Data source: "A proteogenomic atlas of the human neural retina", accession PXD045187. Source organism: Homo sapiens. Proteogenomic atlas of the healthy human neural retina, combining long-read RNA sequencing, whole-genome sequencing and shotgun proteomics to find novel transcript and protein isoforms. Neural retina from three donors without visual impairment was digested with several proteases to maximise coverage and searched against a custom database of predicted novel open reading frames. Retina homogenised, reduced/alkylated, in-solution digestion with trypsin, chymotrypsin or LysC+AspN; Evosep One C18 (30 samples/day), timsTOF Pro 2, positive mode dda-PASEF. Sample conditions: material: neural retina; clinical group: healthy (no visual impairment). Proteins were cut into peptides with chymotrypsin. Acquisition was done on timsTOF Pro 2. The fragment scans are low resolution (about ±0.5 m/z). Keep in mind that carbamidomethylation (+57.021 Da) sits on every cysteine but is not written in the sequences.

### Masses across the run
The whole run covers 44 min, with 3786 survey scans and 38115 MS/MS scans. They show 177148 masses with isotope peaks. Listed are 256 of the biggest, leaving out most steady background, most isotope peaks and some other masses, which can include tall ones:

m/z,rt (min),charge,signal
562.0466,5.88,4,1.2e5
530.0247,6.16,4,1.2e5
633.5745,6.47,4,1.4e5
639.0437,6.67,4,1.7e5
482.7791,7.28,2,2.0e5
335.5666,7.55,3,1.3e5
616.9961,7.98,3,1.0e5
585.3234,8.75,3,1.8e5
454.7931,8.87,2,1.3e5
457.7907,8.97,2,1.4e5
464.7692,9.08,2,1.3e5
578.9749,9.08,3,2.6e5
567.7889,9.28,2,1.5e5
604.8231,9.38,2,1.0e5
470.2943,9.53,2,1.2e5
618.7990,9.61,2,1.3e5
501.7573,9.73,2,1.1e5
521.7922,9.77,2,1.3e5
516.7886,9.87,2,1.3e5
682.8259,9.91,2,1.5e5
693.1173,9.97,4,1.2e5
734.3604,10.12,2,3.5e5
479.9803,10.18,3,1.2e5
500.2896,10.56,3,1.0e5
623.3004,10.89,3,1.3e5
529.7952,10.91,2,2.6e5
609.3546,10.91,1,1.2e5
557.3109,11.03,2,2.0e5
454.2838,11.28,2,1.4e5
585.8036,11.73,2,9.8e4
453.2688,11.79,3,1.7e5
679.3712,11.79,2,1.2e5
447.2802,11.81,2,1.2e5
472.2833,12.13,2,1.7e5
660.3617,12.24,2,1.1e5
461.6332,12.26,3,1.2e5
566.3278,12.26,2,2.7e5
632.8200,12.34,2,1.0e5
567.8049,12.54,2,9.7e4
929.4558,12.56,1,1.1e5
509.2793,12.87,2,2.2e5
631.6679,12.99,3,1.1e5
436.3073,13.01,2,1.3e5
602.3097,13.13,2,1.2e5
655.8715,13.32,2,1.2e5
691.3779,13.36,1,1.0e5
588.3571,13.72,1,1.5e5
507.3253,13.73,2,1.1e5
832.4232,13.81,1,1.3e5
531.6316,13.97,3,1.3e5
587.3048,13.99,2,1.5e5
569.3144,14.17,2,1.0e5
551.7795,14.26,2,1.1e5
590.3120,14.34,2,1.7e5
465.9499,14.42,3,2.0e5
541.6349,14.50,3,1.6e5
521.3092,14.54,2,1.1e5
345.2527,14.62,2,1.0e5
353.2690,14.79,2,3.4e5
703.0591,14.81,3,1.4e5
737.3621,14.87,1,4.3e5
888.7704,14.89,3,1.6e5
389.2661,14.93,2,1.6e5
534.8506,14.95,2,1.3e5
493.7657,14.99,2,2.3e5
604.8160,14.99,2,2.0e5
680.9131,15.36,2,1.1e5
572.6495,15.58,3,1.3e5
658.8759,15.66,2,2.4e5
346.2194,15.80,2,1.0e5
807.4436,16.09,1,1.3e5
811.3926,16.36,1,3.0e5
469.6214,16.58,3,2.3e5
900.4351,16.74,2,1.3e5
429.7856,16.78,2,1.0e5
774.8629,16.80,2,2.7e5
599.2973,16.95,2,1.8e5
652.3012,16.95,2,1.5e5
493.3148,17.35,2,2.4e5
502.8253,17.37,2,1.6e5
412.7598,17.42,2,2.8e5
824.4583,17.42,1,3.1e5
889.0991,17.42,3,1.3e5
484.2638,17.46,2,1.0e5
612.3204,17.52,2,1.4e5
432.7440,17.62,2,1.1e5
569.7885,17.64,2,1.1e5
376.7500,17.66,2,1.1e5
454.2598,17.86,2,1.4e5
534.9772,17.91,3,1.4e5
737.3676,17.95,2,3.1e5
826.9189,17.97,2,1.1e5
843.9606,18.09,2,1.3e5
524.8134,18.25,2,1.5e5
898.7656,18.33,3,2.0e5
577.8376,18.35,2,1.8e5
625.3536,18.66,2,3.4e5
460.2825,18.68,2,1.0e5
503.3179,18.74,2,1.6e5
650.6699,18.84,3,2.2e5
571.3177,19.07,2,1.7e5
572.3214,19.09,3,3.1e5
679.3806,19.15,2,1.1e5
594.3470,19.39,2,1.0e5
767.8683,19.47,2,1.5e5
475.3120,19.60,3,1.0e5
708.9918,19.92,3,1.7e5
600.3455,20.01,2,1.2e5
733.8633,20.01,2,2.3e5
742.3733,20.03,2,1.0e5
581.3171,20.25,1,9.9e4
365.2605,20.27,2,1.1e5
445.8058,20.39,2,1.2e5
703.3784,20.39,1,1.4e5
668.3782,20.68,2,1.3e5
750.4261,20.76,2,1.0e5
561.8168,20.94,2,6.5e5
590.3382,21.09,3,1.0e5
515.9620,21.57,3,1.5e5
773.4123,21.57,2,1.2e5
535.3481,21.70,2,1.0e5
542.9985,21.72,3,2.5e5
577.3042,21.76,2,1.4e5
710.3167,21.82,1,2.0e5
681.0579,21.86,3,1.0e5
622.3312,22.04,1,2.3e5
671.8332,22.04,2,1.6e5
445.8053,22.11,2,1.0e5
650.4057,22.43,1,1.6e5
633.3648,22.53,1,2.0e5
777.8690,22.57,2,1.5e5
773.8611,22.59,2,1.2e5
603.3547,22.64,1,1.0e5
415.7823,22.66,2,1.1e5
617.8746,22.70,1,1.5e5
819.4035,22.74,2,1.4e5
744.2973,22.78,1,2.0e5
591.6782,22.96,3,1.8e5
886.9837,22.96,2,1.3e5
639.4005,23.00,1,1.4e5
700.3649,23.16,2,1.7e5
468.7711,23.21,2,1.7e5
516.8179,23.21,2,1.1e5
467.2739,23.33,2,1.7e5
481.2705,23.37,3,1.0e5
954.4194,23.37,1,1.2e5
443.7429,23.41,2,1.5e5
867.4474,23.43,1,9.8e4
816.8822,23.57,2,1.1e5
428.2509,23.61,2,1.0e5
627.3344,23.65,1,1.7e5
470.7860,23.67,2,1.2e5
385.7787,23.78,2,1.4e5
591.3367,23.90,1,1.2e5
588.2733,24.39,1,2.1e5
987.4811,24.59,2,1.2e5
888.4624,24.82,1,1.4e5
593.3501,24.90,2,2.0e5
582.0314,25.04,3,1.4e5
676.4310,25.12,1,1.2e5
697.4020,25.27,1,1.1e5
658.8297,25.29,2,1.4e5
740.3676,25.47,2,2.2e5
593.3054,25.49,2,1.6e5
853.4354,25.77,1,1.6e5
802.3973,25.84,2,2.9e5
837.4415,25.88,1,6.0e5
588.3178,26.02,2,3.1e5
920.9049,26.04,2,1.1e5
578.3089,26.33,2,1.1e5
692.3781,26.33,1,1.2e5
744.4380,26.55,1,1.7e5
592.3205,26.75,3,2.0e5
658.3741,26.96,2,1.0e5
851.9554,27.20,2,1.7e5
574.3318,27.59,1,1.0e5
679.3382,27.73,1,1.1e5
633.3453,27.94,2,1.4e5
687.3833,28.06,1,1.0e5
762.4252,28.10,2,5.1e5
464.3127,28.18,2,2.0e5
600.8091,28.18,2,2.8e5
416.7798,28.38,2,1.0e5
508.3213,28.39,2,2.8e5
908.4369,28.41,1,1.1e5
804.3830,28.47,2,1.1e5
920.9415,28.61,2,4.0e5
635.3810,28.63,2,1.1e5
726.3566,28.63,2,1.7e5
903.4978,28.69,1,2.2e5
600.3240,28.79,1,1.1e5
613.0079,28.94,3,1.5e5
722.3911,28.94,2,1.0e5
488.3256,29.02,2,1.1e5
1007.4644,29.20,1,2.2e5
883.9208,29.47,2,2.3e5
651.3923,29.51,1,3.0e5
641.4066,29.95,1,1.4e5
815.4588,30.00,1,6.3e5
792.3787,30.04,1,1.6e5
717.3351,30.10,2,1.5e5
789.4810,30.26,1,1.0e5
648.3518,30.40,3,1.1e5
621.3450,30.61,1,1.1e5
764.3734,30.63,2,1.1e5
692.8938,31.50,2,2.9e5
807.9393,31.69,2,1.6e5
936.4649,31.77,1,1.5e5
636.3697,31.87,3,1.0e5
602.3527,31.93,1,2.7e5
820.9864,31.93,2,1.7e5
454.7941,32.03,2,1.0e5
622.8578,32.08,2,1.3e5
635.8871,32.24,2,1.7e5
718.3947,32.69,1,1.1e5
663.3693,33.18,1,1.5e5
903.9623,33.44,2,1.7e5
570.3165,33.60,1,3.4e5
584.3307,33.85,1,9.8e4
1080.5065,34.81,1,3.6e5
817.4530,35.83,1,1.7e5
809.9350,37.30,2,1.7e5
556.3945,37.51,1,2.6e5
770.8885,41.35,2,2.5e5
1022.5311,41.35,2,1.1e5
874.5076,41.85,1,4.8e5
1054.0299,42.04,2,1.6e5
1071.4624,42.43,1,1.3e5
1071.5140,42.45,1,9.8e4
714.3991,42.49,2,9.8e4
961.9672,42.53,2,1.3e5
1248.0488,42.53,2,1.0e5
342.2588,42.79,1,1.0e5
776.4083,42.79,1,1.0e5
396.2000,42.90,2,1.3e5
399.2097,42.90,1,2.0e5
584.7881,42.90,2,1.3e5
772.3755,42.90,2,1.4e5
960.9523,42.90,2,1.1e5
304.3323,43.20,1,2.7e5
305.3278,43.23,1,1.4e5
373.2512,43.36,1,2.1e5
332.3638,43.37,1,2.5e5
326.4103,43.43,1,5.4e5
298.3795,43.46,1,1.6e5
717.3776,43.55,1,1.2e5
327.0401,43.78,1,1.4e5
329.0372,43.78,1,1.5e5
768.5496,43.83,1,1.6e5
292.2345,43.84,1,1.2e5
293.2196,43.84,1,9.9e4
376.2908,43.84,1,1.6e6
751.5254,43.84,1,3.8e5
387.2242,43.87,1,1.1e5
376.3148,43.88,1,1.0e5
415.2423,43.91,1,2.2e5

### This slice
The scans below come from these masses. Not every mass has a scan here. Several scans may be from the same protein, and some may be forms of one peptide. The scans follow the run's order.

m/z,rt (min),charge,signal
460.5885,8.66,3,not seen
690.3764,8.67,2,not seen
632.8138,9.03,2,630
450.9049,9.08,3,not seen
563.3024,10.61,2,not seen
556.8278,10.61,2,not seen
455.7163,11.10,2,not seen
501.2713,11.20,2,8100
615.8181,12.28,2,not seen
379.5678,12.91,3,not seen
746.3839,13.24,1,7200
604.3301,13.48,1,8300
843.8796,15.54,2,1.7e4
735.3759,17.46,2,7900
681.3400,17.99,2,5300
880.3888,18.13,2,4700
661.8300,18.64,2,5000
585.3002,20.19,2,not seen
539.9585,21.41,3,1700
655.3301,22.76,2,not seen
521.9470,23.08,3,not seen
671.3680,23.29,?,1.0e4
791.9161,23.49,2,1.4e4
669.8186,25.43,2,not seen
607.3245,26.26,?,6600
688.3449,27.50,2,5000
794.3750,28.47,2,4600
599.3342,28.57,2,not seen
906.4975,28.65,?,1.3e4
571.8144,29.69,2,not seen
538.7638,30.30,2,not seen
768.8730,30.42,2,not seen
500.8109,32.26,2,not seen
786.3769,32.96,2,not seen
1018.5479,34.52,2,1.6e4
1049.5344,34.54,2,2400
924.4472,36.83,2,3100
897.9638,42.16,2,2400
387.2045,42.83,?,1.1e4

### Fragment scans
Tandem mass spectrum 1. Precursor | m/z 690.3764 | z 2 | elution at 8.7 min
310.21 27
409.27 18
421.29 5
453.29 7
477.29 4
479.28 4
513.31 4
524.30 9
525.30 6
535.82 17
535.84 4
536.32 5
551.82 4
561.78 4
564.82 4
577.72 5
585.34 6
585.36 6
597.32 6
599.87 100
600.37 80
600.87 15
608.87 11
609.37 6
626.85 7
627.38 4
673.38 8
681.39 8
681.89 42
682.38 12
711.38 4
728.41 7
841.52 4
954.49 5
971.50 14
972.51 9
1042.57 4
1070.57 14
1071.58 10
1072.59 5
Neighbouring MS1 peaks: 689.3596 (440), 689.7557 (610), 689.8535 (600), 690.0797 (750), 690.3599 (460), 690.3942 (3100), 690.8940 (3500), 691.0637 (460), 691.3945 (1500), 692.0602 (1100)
Sequence: KNDKEIKDVKY, near certain
Marked peaks: 310.21 y2 +KY; 409.27 y3 +V; 524.30 y4 +D; 728.41 b6; 971.50 b8 +KD; 1070.57 b9 +V; 535.82 b9++; 599.87 b10++ +K; 597.32 b5-H2O; 711.38 b6-NH3; 954.49 b8-NH3; 1042.57 a9; 681.39 p-H2O++; 972.51 b8 M+1; 1071.58 b9 M+1

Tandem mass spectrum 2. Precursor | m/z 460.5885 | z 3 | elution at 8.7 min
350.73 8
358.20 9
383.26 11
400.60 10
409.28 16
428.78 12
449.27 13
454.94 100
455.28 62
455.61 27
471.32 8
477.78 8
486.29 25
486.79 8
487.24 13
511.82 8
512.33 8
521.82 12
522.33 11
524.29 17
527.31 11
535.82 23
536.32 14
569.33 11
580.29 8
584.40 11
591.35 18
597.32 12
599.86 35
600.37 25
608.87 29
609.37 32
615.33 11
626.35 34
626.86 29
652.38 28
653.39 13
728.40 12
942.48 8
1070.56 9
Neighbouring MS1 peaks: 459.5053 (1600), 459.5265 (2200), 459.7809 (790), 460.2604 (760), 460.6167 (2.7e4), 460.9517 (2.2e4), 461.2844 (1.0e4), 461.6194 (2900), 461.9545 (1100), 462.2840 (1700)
The same neutral mass as scan 1, at another charge and at about the same time. Shared peaks include scan 1's b6, b9, b9++, b10++, y3 and y4.
Sequence: KNDKEIKDVKY, near certain
Marked peaks: 409.28 y3 +VKY; 524.29 y4 +D; 652.38 y5 +K; 383.26 y6++ +I; 511.82 y8++ +KE; 569.33 y9++ +D; 626.35 y10++ +N; 358.20 b3 +KND; 615.33 b5 +KE; 728.40 b6 +I; 428.78 b7++ +K; 1070.56 b9 +DV; 535.82 b9++; 599.86 b10++ +K; 400.60 b10+++; 597.32 b5-H2O; 486.29 b4 or b8++; 454.94 p-H2O+++; 653.39 y5 M+1

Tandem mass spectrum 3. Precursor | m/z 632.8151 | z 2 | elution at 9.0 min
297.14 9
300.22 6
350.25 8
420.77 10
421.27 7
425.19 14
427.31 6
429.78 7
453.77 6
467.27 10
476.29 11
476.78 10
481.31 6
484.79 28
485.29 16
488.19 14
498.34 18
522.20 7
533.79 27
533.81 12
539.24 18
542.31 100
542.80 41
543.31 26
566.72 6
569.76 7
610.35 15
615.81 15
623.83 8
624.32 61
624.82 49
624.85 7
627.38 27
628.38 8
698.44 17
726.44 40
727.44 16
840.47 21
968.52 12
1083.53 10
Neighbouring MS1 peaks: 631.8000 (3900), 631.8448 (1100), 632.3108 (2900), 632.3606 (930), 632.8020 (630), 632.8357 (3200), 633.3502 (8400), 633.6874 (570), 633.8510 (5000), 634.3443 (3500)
Sequence: KRAAAEVNQDY, near certain
Marked peaks: 297.14 y2 +DY; 425.19 y3 +Q; 539.24 y4 +N; 427.31 b4; 498.34 b5 +A; 627.38 b6 +E; 726.44 b7 +V; 840.47 b8 +N; 420.77 b8++; 968.52 b9 +Q; 484.79 b9++; 1083.53 b10 +D; 542.31 b10++; 522.20 y4-NH3; 481.31 b5-NH3; 610.35 b6-NH3; 698.44 a7; 623.83 p-H2O++; 628.38 b6 M+1; 727.44 b7 M+1

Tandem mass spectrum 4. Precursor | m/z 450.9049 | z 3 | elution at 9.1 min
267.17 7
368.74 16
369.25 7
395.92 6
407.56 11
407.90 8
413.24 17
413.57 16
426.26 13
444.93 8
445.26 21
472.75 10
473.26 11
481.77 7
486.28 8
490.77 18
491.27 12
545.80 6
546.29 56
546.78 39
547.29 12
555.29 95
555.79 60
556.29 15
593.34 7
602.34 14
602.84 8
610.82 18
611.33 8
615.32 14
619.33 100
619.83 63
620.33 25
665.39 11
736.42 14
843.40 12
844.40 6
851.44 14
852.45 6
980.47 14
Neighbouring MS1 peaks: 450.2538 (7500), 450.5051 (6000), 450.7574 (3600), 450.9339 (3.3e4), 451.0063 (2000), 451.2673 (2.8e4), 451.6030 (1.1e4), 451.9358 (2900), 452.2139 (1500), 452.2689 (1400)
Sequence: LKEEDANRKTF, near certain
Marked peaks: 267.17 y2 +TF; 665.39 y5 +NRK; 736.42 y6 +A; 368.74 y6++; 851.44 y7 +D; 426.26 y7++; 980.47 y8 +E; 490.77 y8++; 555.29 y9++ +E; 619.33 y10++ +K; 413.24 y10+++; 615.32 b5; 593.34 b10++; 395.92 b10+++; 481.77 y8-H2O++; 546.29 y9-H2O++; 445.26 p-H2O+++; 852.45 y7 M+1

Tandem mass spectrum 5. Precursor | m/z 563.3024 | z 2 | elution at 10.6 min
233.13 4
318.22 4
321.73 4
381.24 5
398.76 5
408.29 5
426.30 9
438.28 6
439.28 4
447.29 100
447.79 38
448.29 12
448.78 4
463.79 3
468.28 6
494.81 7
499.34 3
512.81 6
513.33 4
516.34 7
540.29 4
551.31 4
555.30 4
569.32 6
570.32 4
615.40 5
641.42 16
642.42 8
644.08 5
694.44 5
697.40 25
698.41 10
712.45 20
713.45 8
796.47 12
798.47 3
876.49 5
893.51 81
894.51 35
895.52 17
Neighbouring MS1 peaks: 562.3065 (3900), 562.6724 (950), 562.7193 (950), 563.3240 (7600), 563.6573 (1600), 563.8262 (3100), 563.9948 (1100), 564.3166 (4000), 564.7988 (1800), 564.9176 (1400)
Sequence: TMPVKTSKAY, near certain
Marked peaks: 381.24 y3 +KAY; 468.28 y4 +S; 569.32 y5 +T; 697.40 y6 +K; 796.47 y7 +V; 398.76 y7++; 893.51 y8 +P; 447.29 y8++; 512.81 y9++ +M; 233.13 b2 +TM; 551.31 y5-H2O; 876.49 y8-NH3; 540.29 b5-NH3; 641.42 b6-NH3; 642.42 b6-NH3 M+1; 698.41 y6 M+1; 894.51 y8 M+1

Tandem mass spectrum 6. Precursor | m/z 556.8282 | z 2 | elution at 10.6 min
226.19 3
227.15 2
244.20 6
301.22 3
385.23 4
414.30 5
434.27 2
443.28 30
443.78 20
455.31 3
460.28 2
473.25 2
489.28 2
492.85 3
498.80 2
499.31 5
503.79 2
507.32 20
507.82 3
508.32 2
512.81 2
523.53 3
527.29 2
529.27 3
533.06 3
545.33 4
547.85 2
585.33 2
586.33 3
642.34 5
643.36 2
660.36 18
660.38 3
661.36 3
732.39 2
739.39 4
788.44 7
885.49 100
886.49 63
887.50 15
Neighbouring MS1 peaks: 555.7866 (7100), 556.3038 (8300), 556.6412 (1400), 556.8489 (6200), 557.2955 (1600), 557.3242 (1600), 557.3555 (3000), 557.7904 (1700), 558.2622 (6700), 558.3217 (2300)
Sequence: VKPKDMLGPK, near certain
Marked peaks: 244.20 y2 +PK; 301.22 y3 +G; 414.30 y4 +L; 545.33 y5 +M; 660.36 y6 +D; 788.44 y7 +K; 885.49 y8 +P; 443.28 y8++; 507.32 y9++ +K; 226.19 y2-H2O; 642.34 y6-H2O; 547.85 p-H2O++; 886.49 y8 M+1

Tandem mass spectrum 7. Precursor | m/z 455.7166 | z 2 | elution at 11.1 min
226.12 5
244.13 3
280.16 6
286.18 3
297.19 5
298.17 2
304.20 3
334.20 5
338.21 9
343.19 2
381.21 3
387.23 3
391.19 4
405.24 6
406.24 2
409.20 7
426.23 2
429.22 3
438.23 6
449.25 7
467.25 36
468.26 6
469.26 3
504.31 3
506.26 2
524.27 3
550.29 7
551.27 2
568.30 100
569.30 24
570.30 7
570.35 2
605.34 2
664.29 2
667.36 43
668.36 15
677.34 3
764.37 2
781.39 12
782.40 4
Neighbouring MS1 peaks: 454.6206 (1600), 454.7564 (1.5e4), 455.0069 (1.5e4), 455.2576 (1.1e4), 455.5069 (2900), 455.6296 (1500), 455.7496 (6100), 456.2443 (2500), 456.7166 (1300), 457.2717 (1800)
Sequence: ENVTERY, near certain
Marked peaks: 338.21 y2 +RY; 467.25 y3 +E; 568.30 y4 +T; 667.36 y5 +V; 334.20 y5++; 781.39 y6 +N; 391.19 y6++; 244.13 b2 +EN; 343.19 b3 +V; 449.25 y3-H2O; 550.29 y4-H2O; 764.37 y6-NH3; 226.12 b2-H2O; 426.23 b4-H2O; 468.26 y3 M+1; 569.30 y4 M+1; 668.36 y5 M+1; 782.40 y6 M+1

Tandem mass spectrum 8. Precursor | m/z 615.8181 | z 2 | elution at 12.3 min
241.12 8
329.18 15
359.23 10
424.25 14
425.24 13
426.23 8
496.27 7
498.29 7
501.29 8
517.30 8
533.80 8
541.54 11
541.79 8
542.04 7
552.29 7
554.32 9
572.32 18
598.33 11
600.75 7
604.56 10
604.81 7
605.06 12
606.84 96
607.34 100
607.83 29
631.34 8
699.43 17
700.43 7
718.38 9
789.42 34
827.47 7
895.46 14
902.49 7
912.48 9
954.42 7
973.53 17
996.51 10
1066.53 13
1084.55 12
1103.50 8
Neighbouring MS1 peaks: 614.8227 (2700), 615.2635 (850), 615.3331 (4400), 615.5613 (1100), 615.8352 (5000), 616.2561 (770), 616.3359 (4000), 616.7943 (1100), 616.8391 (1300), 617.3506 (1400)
Sequence: QEALAKGDVTAQ, near certain
Marked peaks: 718.38 y7; 789.42 y8 +A; 902.49 y9 +L; 973.53 y10 +A; 552.29 y11++ +E; 329.18 b3 +QEA; 912.48 b9; 1084.55 b11 +TA; 572.32 y6-H2O; 241.12 b2-NH3; 424.25 b4-H2O; 496.27 b5-NH3; 895.46 b9-NH3; 996.51 b10-NH3; 498.29 b10-H2O++; 1066.53 b11-H2O; 606.84 p-H2O++

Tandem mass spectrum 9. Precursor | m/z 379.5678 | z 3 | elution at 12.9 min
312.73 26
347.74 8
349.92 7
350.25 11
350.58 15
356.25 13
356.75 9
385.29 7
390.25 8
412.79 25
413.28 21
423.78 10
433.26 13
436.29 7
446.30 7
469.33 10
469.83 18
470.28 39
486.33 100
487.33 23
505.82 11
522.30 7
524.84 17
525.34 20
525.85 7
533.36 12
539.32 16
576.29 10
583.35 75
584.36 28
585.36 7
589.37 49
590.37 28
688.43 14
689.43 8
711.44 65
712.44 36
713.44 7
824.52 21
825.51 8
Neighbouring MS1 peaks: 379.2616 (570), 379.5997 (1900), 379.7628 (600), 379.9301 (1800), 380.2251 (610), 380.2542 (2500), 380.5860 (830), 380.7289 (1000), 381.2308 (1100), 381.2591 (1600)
Sequence: AQIIKIGRTH, near certain
Marked peaks: 413.28 y3 +RTH; 470.28 y4 +G; 583.35 y5 +I; 711.44 y6 +K; 356.25 y6++; 824.52 y7 +I; 412.79 y7++; 469.33 y8++ +I; 533.36 y9++ +Q; 584.36 y5 M+1; 712.44 y6 M+1; 825.51 y7 M+1

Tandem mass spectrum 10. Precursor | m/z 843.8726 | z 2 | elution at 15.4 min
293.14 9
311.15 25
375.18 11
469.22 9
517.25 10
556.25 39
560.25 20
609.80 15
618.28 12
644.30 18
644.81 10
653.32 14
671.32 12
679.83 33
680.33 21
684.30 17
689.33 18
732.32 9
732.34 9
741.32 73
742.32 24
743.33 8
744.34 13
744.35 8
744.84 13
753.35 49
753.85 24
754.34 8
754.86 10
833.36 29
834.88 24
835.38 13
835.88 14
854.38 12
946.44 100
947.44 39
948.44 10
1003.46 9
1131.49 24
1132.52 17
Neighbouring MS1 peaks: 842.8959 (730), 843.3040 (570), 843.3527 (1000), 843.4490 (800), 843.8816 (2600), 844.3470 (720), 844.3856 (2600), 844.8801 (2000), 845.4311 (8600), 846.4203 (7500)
Sequence: RCEATNTIGQSSAEY, near certain
Marked peaks: 311.15 y2 +EY; 469.22 y4 +SA; 556.25 y5 +S; 684.30 y6 +Q; 741.32 y7 +G; 854.38 y8 +I; 517.25 b4; 618.28 b5 +T; 732.32 b6 +N; 833.36 b7 +T; 946.44 b8 +I; 1003.46 b9 +G; 1131.49 b10 +Q; 609.80 b11++ +S; 653.32 b12++ +S; 753.35 b14++ +AE; 293.14 y2-H2O; 679.83 b13-H2O++; 834.88 p-H2O++; 742.32 y7 M+1; 947.44 b8 M+1; 1132.52 b10 M+1

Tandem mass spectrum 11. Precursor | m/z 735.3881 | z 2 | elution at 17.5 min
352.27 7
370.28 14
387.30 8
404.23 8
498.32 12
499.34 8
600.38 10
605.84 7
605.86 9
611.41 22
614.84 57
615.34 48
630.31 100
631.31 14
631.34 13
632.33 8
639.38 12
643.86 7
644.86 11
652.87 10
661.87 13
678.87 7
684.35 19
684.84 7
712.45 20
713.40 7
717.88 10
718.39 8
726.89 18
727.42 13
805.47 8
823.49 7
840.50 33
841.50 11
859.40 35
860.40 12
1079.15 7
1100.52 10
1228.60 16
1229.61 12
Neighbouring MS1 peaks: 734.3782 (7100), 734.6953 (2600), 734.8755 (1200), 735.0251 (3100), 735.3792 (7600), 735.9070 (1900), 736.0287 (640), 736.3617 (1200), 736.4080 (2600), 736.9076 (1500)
Sequence: LQKQLTQPETHF, near certain
Marked peaks: 404.23 y3 +THF; 630.31 y5 +PE; 859.40 y7 +TQ; 1100.52 y9 +QL; 1228.60 y10 +K; 614.84 y10++; 678.87 y11++ +Q; 370.28 b3 +LQK; 498.32 b4 +Q; 611.41 b5 +L; 712.45 b6 +T; 840.50 b7 +Q; 652.87 b11++; 605.86 y10-H2O++; 352.27 b3-H2O; 823.49 b7-NH3; 643.86 b11-H2O++; 631.31 y5 M+1; 713.40 b6 M+1; 841.50 b7 M+1; 860.40 y7 M+1; 1229.61 y10 M+1

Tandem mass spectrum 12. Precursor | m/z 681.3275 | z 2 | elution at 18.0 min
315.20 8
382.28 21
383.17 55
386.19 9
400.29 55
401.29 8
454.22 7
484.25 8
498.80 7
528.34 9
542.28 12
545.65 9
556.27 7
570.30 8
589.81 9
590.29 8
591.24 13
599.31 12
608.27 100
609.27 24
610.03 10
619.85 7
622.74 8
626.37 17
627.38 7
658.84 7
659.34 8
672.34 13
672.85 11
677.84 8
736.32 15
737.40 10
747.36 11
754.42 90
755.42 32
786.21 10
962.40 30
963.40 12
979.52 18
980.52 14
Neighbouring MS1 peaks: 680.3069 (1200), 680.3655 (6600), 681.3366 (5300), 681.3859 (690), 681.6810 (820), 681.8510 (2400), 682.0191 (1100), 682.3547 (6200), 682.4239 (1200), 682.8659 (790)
Sequence: LKGTPEQPQCGF, very likely
Marked peaks: 383.17 y3 +CGF; 608.27 y5 +PQ; 736.32 y6 +Q; 962.40 y8 +PE; 400.29 b4; 626.37 b6 +PE; 754.42 b7 +Q; 979.52 b9 +PQ; 570.30 b10++ +C; 590.29 y5-H2O; 591.24 y5-NH3; 382.28 b4-H2O; 672.34 p-H2O++; 401.29 b4 M+1; 609.27 y5 M+1; 627.38 b6 M+1; 755.42 b7 M+1; 963.40 y8 M+1; 980.52 b9 M+1

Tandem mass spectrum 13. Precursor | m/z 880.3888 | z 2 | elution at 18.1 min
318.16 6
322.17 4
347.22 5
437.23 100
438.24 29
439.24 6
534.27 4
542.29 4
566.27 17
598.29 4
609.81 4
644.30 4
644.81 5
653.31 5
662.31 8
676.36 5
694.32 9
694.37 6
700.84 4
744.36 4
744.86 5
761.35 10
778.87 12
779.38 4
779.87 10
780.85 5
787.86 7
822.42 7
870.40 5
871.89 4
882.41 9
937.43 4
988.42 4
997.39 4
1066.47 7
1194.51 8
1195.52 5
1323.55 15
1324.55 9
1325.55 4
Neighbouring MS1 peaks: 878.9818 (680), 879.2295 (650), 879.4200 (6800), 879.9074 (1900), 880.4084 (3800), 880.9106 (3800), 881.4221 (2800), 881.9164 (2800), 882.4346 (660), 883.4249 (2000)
Sequence: HVQESLQDEGAEPTGY, very likely
Marked peaks: 437.23 y4; 566.27 y5 +E; 822.42 b7; 937.43 b8 +D; 1194.51 b11 +EGA; 1323.55 b12 +E; 662.31 b12++; 761.35 b14++ +PT; 322.17 y3-H2O; 347.22 b3-H2O; 694.32 y7 or b6; 438.24 y4 M+1; 1195.52 b11 M+1; 1324.55 b12 M+1

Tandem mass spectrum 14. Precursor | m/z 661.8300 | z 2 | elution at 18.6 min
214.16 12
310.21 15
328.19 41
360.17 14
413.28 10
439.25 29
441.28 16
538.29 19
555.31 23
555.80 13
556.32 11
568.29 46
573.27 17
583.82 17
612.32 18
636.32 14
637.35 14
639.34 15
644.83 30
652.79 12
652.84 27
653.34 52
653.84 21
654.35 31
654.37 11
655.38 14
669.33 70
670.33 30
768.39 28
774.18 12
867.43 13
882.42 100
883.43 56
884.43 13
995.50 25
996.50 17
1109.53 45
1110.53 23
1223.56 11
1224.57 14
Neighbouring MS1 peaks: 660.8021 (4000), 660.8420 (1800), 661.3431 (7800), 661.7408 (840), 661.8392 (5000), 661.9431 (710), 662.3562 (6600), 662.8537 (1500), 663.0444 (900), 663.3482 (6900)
Sequence: VNNLNVTEEKY, near certain
Marked peaks: 439.25 y3 +EKY; 568.29 y4 +E; 669.33 y5 +T; 768.39 y6 +V; 882.42 y7 +N; 1109.53 y9 +NL; 1223.56 y10 +N; 612.32 y10++; 214.16 b2 +VN; 328.19 b3 +N; 441.28 b4 +L; 555.31 b5 +N; 538.29 b5-NH3; 636.32 b6-H2O; 867.43 b8-NH3; 413.28 a4; 310.21 y2 or b3-H2O; 995.50 y8 or b9-H2O; 652.84 p-H2O++; 670.33 y5 M+1; 883.43 y7 M+1; 1110.53 y9 M+1

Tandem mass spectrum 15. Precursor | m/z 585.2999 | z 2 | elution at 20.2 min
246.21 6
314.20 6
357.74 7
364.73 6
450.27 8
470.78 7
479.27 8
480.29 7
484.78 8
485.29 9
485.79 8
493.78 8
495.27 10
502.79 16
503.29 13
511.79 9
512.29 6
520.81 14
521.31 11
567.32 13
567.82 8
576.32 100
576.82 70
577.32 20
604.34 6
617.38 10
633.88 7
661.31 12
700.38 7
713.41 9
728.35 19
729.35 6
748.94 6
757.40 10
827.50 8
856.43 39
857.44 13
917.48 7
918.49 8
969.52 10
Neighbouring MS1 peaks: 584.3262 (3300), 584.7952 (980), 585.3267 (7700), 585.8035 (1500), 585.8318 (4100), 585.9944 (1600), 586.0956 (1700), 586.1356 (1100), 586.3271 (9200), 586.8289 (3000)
Sequence: EAIKRDFGSF, near certain
Marked peaks: 728.35 y6; 364.73 y6++; 856.43 y7 +K; 969.52 y8 +I; 485.29 y8++; 520.81 y9++ +A; 314.20 b3 +EAI; 713.41 b6 +KRD; 917.48 b8 +FG; 502.79 b9++ +S; 511.79 y9-H2O++; 576.32 p-H2O++; 729.35 y6 M+1; 857.44 y7 M+1

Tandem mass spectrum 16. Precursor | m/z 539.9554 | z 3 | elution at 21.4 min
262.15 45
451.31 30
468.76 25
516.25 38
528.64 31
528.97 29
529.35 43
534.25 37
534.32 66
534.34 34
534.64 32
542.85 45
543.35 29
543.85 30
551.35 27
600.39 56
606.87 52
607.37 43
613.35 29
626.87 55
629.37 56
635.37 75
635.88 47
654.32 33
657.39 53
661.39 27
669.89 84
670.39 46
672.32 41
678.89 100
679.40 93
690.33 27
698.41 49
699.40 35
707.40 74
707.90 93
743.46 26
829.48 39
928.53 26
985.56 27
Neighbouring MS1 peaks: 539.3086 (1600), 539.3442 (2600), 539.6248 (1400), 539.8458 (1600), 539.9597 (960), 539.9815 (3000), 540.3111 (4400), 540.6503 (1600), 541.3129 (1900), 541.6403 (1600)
Sequence: KEKLTAASVGVQGSGW, near certain
Marked peaks: 262.15 y2 +GW; 534.25 y5 +QGS; 690.33 y7 +GV; 600.39 b5; 829.48 b8 +AAS; 928.53 b9 +V; 985.56 b10 +G; 542.85 b11++ +V; 606.87 b12++ +Q; 635.37 b13++ +G; 678.89 b14++ +S; 707.40 b15++ +G; 551.35 y12-H2O++

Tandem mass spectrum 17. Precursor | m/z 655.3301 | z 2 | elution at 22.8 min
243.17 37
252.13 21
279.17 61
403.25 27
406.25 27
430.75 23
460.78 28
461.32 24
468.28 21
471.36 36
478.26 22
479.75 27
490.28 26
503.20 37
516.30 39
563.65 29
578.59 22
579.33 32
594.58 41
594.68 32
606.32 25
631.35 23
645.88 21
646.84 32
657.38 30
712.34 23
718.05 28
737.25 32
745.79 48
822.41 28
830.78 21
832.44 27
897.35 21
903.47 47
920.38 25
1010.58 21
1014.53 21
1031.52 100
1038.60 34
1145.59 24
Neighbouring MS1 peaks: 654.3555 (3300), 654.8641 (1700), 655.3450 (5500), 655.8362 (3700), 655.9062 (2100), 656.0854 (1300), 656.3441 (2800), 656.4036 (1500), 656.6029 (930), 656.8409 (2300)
Sequence: GALEPHINAQIM[Oxidation], likely
Marked peaks: 279.17 y2 +IM[Oxidation]; 478.26 y4 +AQ; 468.28 b5; 832.44 b8 +HIN; 903.47 b9 +A; 1031.52 b10 +Q; 516.30 b10++; 1014.53 b10-NH3

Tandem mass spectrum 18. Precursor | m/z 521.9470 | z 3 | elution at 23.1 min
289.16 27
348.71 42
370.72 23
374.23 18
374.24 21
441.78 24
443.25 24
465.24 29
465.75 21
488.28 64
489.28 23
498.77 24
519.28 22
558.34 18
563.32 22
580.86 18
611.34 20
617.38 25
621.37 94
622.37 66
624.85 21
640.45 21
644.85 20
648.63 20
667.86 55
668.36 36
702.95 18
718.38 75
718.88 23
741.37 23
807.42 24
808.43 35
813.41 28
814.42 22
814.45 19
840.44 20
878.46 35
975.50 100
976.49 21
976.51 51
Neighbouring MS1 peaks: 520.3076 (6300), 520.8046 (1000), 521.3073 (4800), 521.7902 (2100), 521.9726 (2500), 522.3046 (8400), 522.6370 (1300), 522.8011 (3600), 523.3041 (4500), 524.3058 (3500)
Sequence: KTSGSKPAADIRWF, near certain
Marked peaks: 621.37 y4; 807.42 y6 +AD; 878.46 y7 +A; 975.50 y8 +P; 488.28 y8++; 667.86 y12++; 718.38 y13++ +T; 374.24 b4; 443.25 b5-H2O; 289.16 a3; 976.49 y8 M+1

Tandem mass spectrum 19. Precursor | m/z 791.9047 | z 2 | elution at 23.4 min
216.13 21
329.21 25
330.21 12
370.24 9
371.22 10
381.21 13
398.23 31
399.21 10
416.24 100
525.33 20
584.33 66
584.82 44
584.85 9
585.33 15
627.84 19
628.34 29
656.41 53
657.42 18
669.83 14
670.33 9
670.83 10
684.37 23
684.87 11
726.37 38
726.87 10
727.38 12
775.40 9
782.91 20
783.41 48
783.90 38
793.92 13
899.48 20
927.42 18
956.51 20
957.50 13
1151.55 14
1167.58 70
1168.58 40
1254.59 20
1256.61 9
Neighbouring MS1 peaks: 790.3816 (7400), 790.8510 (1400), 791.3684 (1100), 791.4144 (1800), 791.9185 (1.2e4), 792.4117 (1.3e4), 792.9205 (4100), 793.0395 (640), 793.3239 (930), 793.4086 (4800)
Sequence: TNLSPNGGGEPKGELL, near certain
Marked peaks: 656.41 y6; 899.48 y9 +GGE; 956.51 y10 +G; 1167.58 y12 +PN; 584.33 y12++; 1254.59 y13 +S; 627.84 y13++; 216.13 b2 +TN; 329.21 b3 +L; 416.24 b4 +S; 684.37 b7 +PNG; 927.42 b10 +GGE; 669.83 b14++; 726.37 b15++ +L; 398.23 b4-H2O; 782.91 p-H2O++; 657.42 y6 M+1; 957.50 y10 M+1; 1168.58 y12 M+1

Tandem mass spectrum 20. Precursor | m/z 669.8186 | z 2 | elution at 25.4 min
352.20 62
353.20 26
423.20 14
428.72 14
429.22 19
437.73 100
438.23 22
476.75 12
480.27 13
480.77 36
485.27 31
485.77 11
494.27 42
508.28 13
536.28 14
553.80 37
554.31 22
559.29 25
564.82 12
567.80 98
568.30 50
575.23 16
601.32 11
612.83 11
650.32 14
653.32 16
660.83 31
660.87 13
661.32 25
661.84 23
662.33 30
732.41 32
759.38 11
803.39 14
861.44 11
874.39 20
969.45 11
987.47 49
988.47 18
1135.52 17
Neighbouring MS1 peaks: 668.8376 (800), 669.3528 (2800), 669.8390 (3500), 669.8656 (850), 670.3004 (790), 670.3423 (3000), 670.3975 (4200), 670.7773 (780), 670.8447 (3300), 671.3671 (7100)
Sequence: NGGGHINHSIFW, near certain
Marked peaks: 352.20 y2 +FW; 803.39 y6; 612.83 y11++; 423.20 b5; 536.28 b6 +I; 650.32 b7 +N; 874.39 b9 +HS; 437.73 b9++; 987.47 b10 +I; 494.27 b10++; 567.80 b11++ +F; 969.45 b10-H2O; 508.28 a6; 759.38 a8; 660.83 p-H2O++; 988.47 b10 M+1

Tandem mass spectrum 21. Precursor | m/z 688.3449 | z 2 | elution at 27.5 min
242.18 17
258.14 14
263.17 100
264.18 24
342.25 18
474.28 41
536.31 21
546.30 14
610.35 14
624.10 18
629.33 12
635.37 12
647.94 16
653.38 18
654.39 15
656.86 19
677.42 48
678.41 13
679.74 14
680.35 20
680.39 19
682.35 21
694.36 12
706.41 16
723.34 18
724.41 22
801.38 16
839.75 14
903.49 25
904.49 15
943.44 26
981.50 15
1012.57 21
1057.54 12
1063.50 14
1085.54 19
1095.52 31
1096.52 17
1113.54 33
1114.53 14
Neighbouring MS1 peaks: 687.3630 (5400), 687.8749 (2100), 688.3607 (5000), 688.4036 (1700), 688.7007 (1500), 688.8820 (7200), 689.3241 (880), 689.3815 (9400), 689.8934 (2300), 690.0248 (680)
Sequence: VAAAGPSVASSTNPF, very likely
Marked peaks: 263.17 y2 +PF; 723.34 y7; 1063.50 y11; 242.18 b3 +VAA; 653.38 b8; 724.41 b9 +A; 1113.54 b13; 536.31 b7-H2O; 635.37 b8-H2O; 706.41 b9-H2O; 981.50 b12-H2O; 1095.52 b13-H2O; 342.25 a5; 1085.54 a13; 1114.53 b13 M+1

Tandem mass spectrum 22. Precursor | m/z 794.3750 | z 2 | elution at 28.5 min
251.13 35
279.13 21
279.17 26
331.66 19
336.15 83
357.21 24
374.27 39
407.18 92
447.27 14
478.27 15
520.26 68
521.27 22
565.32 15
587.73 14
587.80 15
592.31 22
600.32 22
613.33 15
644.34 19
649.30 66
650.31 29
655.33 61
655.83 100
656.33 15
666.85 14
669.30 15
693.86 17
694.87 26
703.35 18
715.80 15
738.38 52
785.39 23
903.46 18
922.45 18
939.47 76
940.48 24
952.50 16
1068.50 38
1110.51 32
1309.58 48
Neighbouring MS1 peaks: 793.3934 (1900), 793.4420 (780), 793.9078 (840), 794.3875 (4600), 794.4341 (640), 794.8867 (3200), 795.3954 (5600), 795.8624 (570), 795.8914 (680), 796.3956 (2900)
Sequence: DYGALEPHINAQIM[Oxidation], near certain
Marked peaks: 478.27 y4; 592.31 y5 +N; 939.47 y8 +PHI; 1068.50 y9 +E; 1309.58 y12 +GAL; 336.15 b3 +DYG; 520.26 b5 +AL; 649.30 b6 +E; 1110.51 b10; 922.45 y8-NH3; 251.13 a2; 279.13 b2 or y2; 407.18 y3 or b4; 655.33 y12++ or b12++; 785.39 p-H2O++; 521.27 b5 M+1; 650.31 b6 M+1; 940.48 y8 M+1

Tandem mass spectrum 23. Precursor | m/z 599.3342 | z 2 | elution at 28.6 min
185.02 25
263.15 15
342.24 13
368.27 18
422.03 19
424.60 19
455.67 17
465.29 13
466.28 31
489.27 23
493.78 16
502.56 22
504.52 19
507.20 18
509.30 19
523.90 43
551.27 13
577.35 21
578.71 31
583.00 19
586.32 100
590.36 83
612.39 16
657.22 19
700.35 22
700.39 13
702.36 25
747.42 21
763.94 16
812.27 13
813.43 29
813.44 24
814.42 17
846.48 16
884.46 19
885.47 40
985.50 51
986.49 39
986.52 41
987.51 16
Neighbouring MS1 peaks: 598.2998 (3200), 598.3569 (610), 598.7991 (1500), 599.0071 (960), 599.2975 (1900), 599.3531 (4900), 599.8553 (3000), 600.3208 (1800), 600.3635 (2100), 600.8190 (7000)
Sequence: LVTALNPHIGY, near certain
Marked peaks: 489.27 y4; 586.32 y5 +P; 700.35 y6 +N; 813.43 y7 +L; 884.46 y8 +A; 985.50 y9 +T; 612.39 b6; 846.48 b8 +PH; 368.27 b4-NH3; 590.36 p-H2O++; 986.49 y9 M+1

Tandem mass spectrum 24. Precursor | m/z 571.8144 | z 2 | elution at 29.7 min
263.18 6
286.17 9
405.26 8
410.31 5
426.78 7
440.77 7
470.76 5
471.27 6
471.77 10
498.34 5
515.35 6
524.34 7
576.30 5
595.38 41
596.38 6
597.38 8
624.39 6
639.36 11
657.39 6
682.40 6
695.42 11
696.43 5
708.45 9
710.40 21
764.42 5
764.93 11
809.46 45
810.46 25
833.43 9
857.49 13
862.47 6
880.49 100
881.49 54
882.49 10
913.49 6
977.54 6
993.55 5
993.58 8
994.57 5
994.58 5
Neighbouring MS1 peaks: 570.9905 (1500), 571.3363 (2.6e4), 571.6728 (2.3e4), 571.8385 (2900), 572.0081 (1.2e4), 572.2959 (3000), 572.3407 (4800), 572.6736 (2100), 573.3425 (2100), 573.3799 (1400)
Sequence: GLDPKIANAIM, near certain
Marked peaks: 263.18 y2 +IM; 857.49 y8; 286.17 b3 +GLD; 624.39 b6 +PKI; 695.42 b7 +A; 809.46 b8 +N; 405.26 b8++; 880.49 b9 +A; 440.77 b9++; 993.58 b10 +I; 862.47 b9-H2O; 696.43 b7 M+1; 810.46 b8 M+1; 881.49 b9 M+1; 994.57 b10 M+1

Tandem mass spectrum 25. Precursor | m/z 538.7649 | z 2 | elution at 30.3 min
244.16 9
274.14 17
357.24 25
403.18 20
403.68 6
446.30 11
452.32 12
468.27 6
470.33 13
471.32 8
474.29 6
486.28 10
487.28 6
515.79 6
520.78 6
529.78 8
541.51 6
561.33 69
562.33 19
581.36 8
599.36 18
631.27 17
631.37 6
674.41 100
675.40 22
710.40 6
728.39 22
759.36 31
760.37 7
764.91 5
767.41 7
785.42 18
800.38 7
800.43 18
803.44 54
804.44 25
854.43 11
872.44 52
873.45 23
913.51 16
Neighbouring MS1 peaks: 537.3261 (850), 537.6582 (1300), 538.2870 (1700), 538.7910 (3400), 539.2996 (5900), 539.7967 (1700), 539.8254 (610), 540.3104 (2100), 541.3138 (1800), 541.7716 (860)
Sequence: SGEELDKLW, near certain
Marked peaks: 446.30 y3 +KLW; 561.33 y4 +D; 674.41 y5 +L; 803.44 y6 +E; 274.14 b3 +SGE; 403.18 b4 +E; 631.27 b6 +LD; 759.36 b7 +K; 872.44 b8 +L; 785.42 y6-H2O; 486.28 y8-H2O++; 854.43 b8-H2O; 529.78 p-H2O++; 562.33 y4 M+1; 675.40 y5 M+1; 760.37 b7 M+1; 804.44 y6 M+1; 873.45 b8 M+1

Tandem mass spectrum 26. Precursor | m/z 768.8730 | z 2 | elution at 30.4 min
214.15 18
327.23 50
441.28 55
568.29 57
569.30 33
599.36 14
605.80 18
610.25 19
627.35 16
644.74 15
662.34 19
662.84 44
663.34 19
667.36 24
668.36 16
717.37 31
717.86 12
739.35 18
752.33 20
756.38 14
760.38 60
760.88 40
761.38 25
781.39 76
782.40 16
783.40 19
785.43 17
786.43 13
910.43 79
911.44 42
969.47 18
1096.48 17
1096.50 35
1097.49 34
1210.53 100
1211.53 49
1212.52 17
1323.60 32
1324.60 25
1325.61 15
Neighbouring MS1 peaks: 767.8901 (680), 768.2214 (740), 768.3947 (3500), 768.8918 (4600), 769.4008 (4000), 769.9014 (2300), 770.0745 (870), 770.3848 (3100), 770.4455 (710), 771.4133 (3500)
Compared with scan 7, the neutral mass is about 626.31 Da heavier. Recurring here: scan 7's y4, y5 and y6. Shifted by that mass: scan 7's b3 to 969.47 (b8 here).
Sequence: NVINWENVTERY, near certain
Marked peaks: 568.29 y4; 667.36 y5 +V; 781.39 y6 +N; 910.43 y7 +E; 1096.50 y8 +W; 1210.53 y9 +N; 605.80 y9++; 1323.60 y10 +I; 662.34 y10++; 214.15 b2 +NV; 327.23 b3 +I; 441.28 b4 +N; 627.35 b5 +W; 756.38 b6 +E; 969.47 b8 +NV; 610.25 b5-NH3; 739.35 b6-NH3; 599.36 a5; 782.40 y6 M+1; 911.44 y7 M+1; 1211.53 y9 M+1; 1324.60 y10 M+1

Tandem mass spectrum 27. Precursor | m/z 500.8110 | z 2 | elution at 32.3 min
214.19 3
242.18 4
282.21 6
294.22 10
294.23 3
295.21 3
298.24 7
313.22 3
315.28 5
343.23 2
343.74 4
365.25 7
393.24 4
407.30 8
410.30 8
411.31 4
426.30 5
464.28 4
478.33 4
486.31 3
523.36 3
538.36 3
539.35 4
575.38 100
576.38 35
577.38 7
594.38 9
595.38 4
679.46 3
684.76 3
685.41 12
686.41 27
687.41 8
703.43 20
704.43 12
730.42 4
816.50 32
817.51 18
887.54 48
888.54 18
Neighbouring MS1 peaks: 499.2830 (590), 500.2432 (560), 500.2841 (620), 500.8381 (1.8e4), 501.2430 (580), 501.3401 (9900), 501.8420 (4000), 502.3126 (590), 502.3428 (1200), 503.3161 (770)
Sequence: IALQPALKF, near certain
Marked peaks: 294.22 y2 +KF; 407.30 y3 +L; 478.33 y4 +A; 575.38 y5 +P; 703.43 y6 +Q; 816.50 y7 +L; 887.54 y8 +A; 298.24 b3 +IAL; 426.30 b4 +Q; 523.36 b5 +P; 594.38 b6 +A; 685.41 y6-H2O; 686.41 y6-NH3; 679.46 a7; 576.38 y5 M+1; 595.38 b6 M+1; 687.41 y6-NH3 M+1; 888.54 y8 M+1

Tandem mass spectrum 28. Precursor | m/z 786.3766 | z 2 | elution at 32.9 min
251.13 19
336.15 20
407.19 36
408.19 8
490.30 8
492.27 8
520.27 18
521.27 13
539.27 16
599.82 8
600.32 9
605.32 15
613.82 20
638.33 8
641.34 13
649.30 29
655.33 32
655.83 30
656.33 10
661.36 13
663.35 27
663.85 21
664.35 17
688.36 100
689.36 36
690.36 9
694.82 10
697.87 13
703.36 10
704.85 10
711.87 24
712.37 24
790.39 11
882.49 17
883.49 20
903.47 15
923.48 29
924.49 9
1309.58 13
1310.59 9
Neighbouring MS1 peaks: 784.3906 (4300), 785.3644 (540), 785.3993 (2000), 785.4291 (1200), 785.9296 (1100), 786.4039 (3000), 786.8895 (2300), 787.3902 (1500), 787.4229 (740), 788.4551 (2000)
Compared with scan 22, this peptide measures about 16.00 Da lighter. Recurring here: that scan's b3, b5 and b6. Moved by the same mass: that scan's y8 to 923.48.
Sequence: DYGALEPHINAQIM, near certain
Marked peaks: 923.48 y8; 336.15 b3 +DYG; 407.19 b4 +A; 520.27 b5 +L; 649.30 b6 +E; 883.49 b8 +PH; 1309.58 b12; 655.33 b12++; 711.87 b13++ +I; 638.33 y12-H2O++; 251.13 a2; 492.27 a5; 408.19 b4 M+1; 924.49 y8 M+1; 1310.59 b12 M+1

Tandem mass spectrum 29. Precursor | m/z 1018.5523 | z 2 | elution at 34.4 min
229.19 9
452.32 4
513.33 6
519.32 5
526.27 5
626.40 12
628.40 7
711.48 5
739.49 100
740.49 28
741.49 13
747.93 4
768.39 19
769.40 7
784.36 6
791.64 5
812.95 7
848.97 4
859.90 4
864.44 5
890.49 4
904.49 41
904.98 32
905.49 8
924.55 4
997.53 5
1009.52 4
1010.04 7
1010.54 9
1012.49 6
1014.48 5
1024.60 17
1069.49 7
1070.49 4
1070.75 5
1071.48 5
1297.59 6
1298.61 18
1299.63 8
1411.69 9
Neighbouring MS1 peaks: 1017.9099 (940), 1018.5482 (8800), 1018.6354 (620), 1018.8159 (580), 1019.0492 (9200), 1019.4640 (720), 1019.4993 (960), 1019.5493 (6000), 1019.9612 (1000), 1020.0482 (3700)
Sequence: TPSVKIIPSTPFPQEGQPL, very likely
Marked peaks: 229.19 y2 +PL; 768.39 y7; 1012.49 y9 +PF; 1297.59 y12 +PST; 513.33 b5; 626.40 b6 +I; 739.49 b7 +I; 1024.60 b10 +PST; 904.49 b17++; 526.27 y5-NH3; 711.48 a7; 1009.52 p-H2O++; 1010.54 p-NH3++; 740.49 b7 M+1; 769.40 y7 M+1

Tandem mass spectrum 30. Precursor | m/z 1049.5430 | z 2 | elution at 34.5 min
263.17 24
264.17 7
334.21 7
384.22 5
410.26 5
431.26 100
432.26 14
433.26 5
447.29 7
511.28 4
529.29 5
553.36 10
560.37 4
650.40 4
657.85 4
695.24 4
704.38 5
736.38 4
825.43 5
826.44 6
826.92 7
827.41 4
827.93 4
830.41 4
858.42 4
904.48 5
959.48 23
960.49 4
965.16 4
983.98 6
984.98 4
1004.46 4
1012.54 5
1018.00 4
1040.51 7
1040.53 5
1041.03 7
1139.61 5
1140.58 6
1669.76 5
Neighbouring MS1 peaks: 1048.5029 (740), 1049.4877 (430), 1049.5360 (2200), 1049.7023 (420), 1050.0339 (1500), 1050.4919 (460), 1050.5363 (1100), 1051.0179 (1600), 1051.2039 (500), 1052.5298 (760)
Sequence: GTVPVVASAQTQPASSSVPAPF, very likely
Marked peaks: 263.17 y2 +PF; 334.21 y3 +A; 431.26 y4 +P; 704.38 y7 +SSV; 959.48 y10 +PAS; 553.36 b6; 1139.61 b12; 1040.51 p-H2O++; 432.26 y4 M+1; 960.49 y10 M+1

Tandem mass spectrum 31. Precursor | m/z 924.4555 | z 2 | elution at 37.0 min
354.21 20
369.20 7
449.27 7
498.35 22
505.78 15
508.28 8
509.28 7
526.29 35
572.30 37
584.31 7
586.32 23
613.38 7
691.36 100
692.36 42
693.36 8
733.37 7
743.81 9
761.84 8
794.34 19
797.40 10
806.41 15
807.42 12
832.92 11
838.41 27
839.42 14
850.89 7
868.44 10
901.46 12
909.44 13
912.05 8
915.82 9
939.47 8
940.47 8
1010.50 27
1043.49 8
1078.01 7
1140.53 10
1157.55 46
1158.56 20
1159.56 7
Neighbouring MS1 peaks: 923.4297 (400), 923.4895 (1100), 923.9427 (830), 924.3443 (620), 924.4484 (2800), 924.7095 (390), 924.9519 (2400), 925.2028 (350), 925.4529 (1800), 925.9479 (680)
Sequence: QQPAFPAQAAFPQQTAF, very likely
Marked peaks: 691.36 y6; 838.41 y7 +F; 909.44 y8 +A; 354.21 b3 +QQP; 572.30 b5 +AF; 868.44 b8 +PAQ; 939.47 b9 +A; 1010.50 b10 +A; 1157.55 b11 +F; 449.27 y4-NH3; 1140.53 b11-NH3; 692.36 y6 M+1; 839.42 y7 M+1; 1158.56 b11 M+1

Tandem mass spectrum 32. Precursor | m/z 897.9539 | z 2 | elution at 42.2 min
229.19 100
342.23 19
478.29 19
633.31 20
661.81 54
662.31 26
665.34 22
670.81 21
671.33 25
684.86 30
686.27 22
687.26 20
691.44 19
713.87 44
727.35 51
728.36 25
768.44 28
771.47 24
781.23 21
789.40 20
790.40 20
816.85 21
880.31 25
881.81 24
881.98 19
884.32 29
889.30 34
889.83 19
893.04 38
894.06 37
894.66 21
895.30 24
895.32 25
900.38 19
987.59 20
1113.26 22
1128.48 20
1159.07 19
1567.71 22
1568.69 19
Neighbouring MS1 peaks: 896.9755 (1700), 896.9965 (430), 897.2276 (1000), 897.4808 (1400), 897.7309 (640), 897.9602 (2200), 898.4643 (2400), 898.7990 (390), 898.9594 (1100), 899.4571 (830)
Sequence: ACPNQDPLQGTTGLIPL, very likely
Marked peaks: 229.19 y2 +PL; 342.23 y3 +I; 771.47 y8; 686.27 b6; 889.30 p-H2O++; 889.83 p-NH3++

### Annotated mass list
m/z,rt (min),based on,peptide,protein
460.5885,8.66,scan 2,KNDKEIKDVKY,CADM2
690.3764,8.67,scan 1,KNDKEIKDVKY,CADM2
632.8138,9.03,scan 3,KRAAAEVNQDY,FH
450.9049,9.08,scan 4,LKEEDANRKTF,CADM2
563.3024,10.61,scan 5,TMPVKTSKAY,CADM2
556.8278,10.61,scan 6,VKPKDMLGPK,FH
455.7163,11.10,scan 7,ENVTERY,SOD2
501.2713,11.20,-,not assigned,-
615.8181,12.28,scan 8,QEALAKGDVTAQ,SOD2
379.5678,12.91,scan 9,AQIIKIGRTH,FH
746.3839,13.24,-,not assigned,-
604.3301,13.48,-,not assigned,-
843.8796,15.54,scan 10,RCEATNTIGQSSAEY,CADM2
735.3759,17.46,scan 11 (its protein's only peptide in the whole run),LQKQLTQPETHF,DBNL (rests on one peptide)
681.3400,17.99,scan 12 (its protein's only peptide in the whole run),LKGTPEQPQCGF,GLRX5 (rests on one peptide)
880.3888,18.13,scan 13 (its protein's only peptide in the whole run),HVQESLQDEGAEPTGY,EZR (rests on one peptide)
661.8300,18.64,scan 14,VNNLNVTEEKY,SOD2
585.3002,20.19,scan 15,EAIKRDFGSF,SOD2
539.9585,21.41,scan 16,KEKLTAASVGVQGSGW,SOD2
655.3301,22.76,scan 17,GALEPHINAQIM[Oxidation] (uncertain),"SOD2, if the peptide is right"
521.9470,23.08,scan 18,KTSGSKPAADIRWF,CADM2
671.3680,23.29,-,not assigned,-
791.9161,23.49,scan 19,TNLSPNGGGEPKGELL,SOD2
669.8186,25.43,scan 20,NGGGHINHSIFW,SOD2
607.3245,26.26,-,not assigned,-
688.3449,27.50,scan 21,VAAAGPSVASSTNPF,AGFG1
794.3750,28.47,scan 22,DYGALEPHINAQIM[Oxidation],SOD2
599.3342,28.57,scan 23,LVTALNPHIGY,FH
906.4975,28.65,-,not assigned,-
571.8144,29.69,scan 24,GLDPKIANAIM,FH
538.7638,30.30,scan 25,SGEELDKLW,LRPAP1
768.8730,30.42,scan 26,NVINWENVTERY,SOD2
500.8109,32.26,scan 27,IALQPALKF,SOD2
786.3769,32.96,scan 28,DYGALEPHINAQIM,SOD2
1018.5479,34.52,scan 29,TPSVKIIPSTPFPQEGQPL,CADM2
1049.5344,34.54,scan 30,GTVPVVASAQTQPASSSVPAPF,AGFG1
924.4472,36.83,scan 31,QQPAFPAQAAFPQQTAF,AGFG1
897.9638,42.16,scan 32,ACPNQDPLQGTTGLIPL,SOD2
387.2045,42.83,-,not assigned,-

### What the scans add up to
- Scans 1, 2, 4, 5, 10, 18 and 29: 6 peptides of Cell adhesion molecule 2 (CADM2, Q8N3J6). These scans cover residues 108-117, 147-182, 226-244 and 295-309 of its 435 residues.
- Scans 3, 6, 9, 23 and 24: 5 peptides of Fumarate hydratase, mitochondrial (FH, P07954). These scans cover residues 100-121, 226-235, 455-465 and 501-510 of its 510 residues.
- Scans 7, 8, 14, 15, 16, 19, 20, 22, 26, 27, 28 and 32: 11 peptides of Superoxide dismutase [Mn], mitochondrial (SOD2, P04179). These scans cover residues 34-47, 59-128, 132-147, 163-179 and 206-217 of its 222 residues. Scan 17 may belong here too.
- Scans 21, 30 and 31: 3 peptides of Arf-GAP domain and FG repeat-containing protein 1 (AGFG1, P52594). These scans cover residues 406-427, 437-451 and 491-507 of its 562 residues.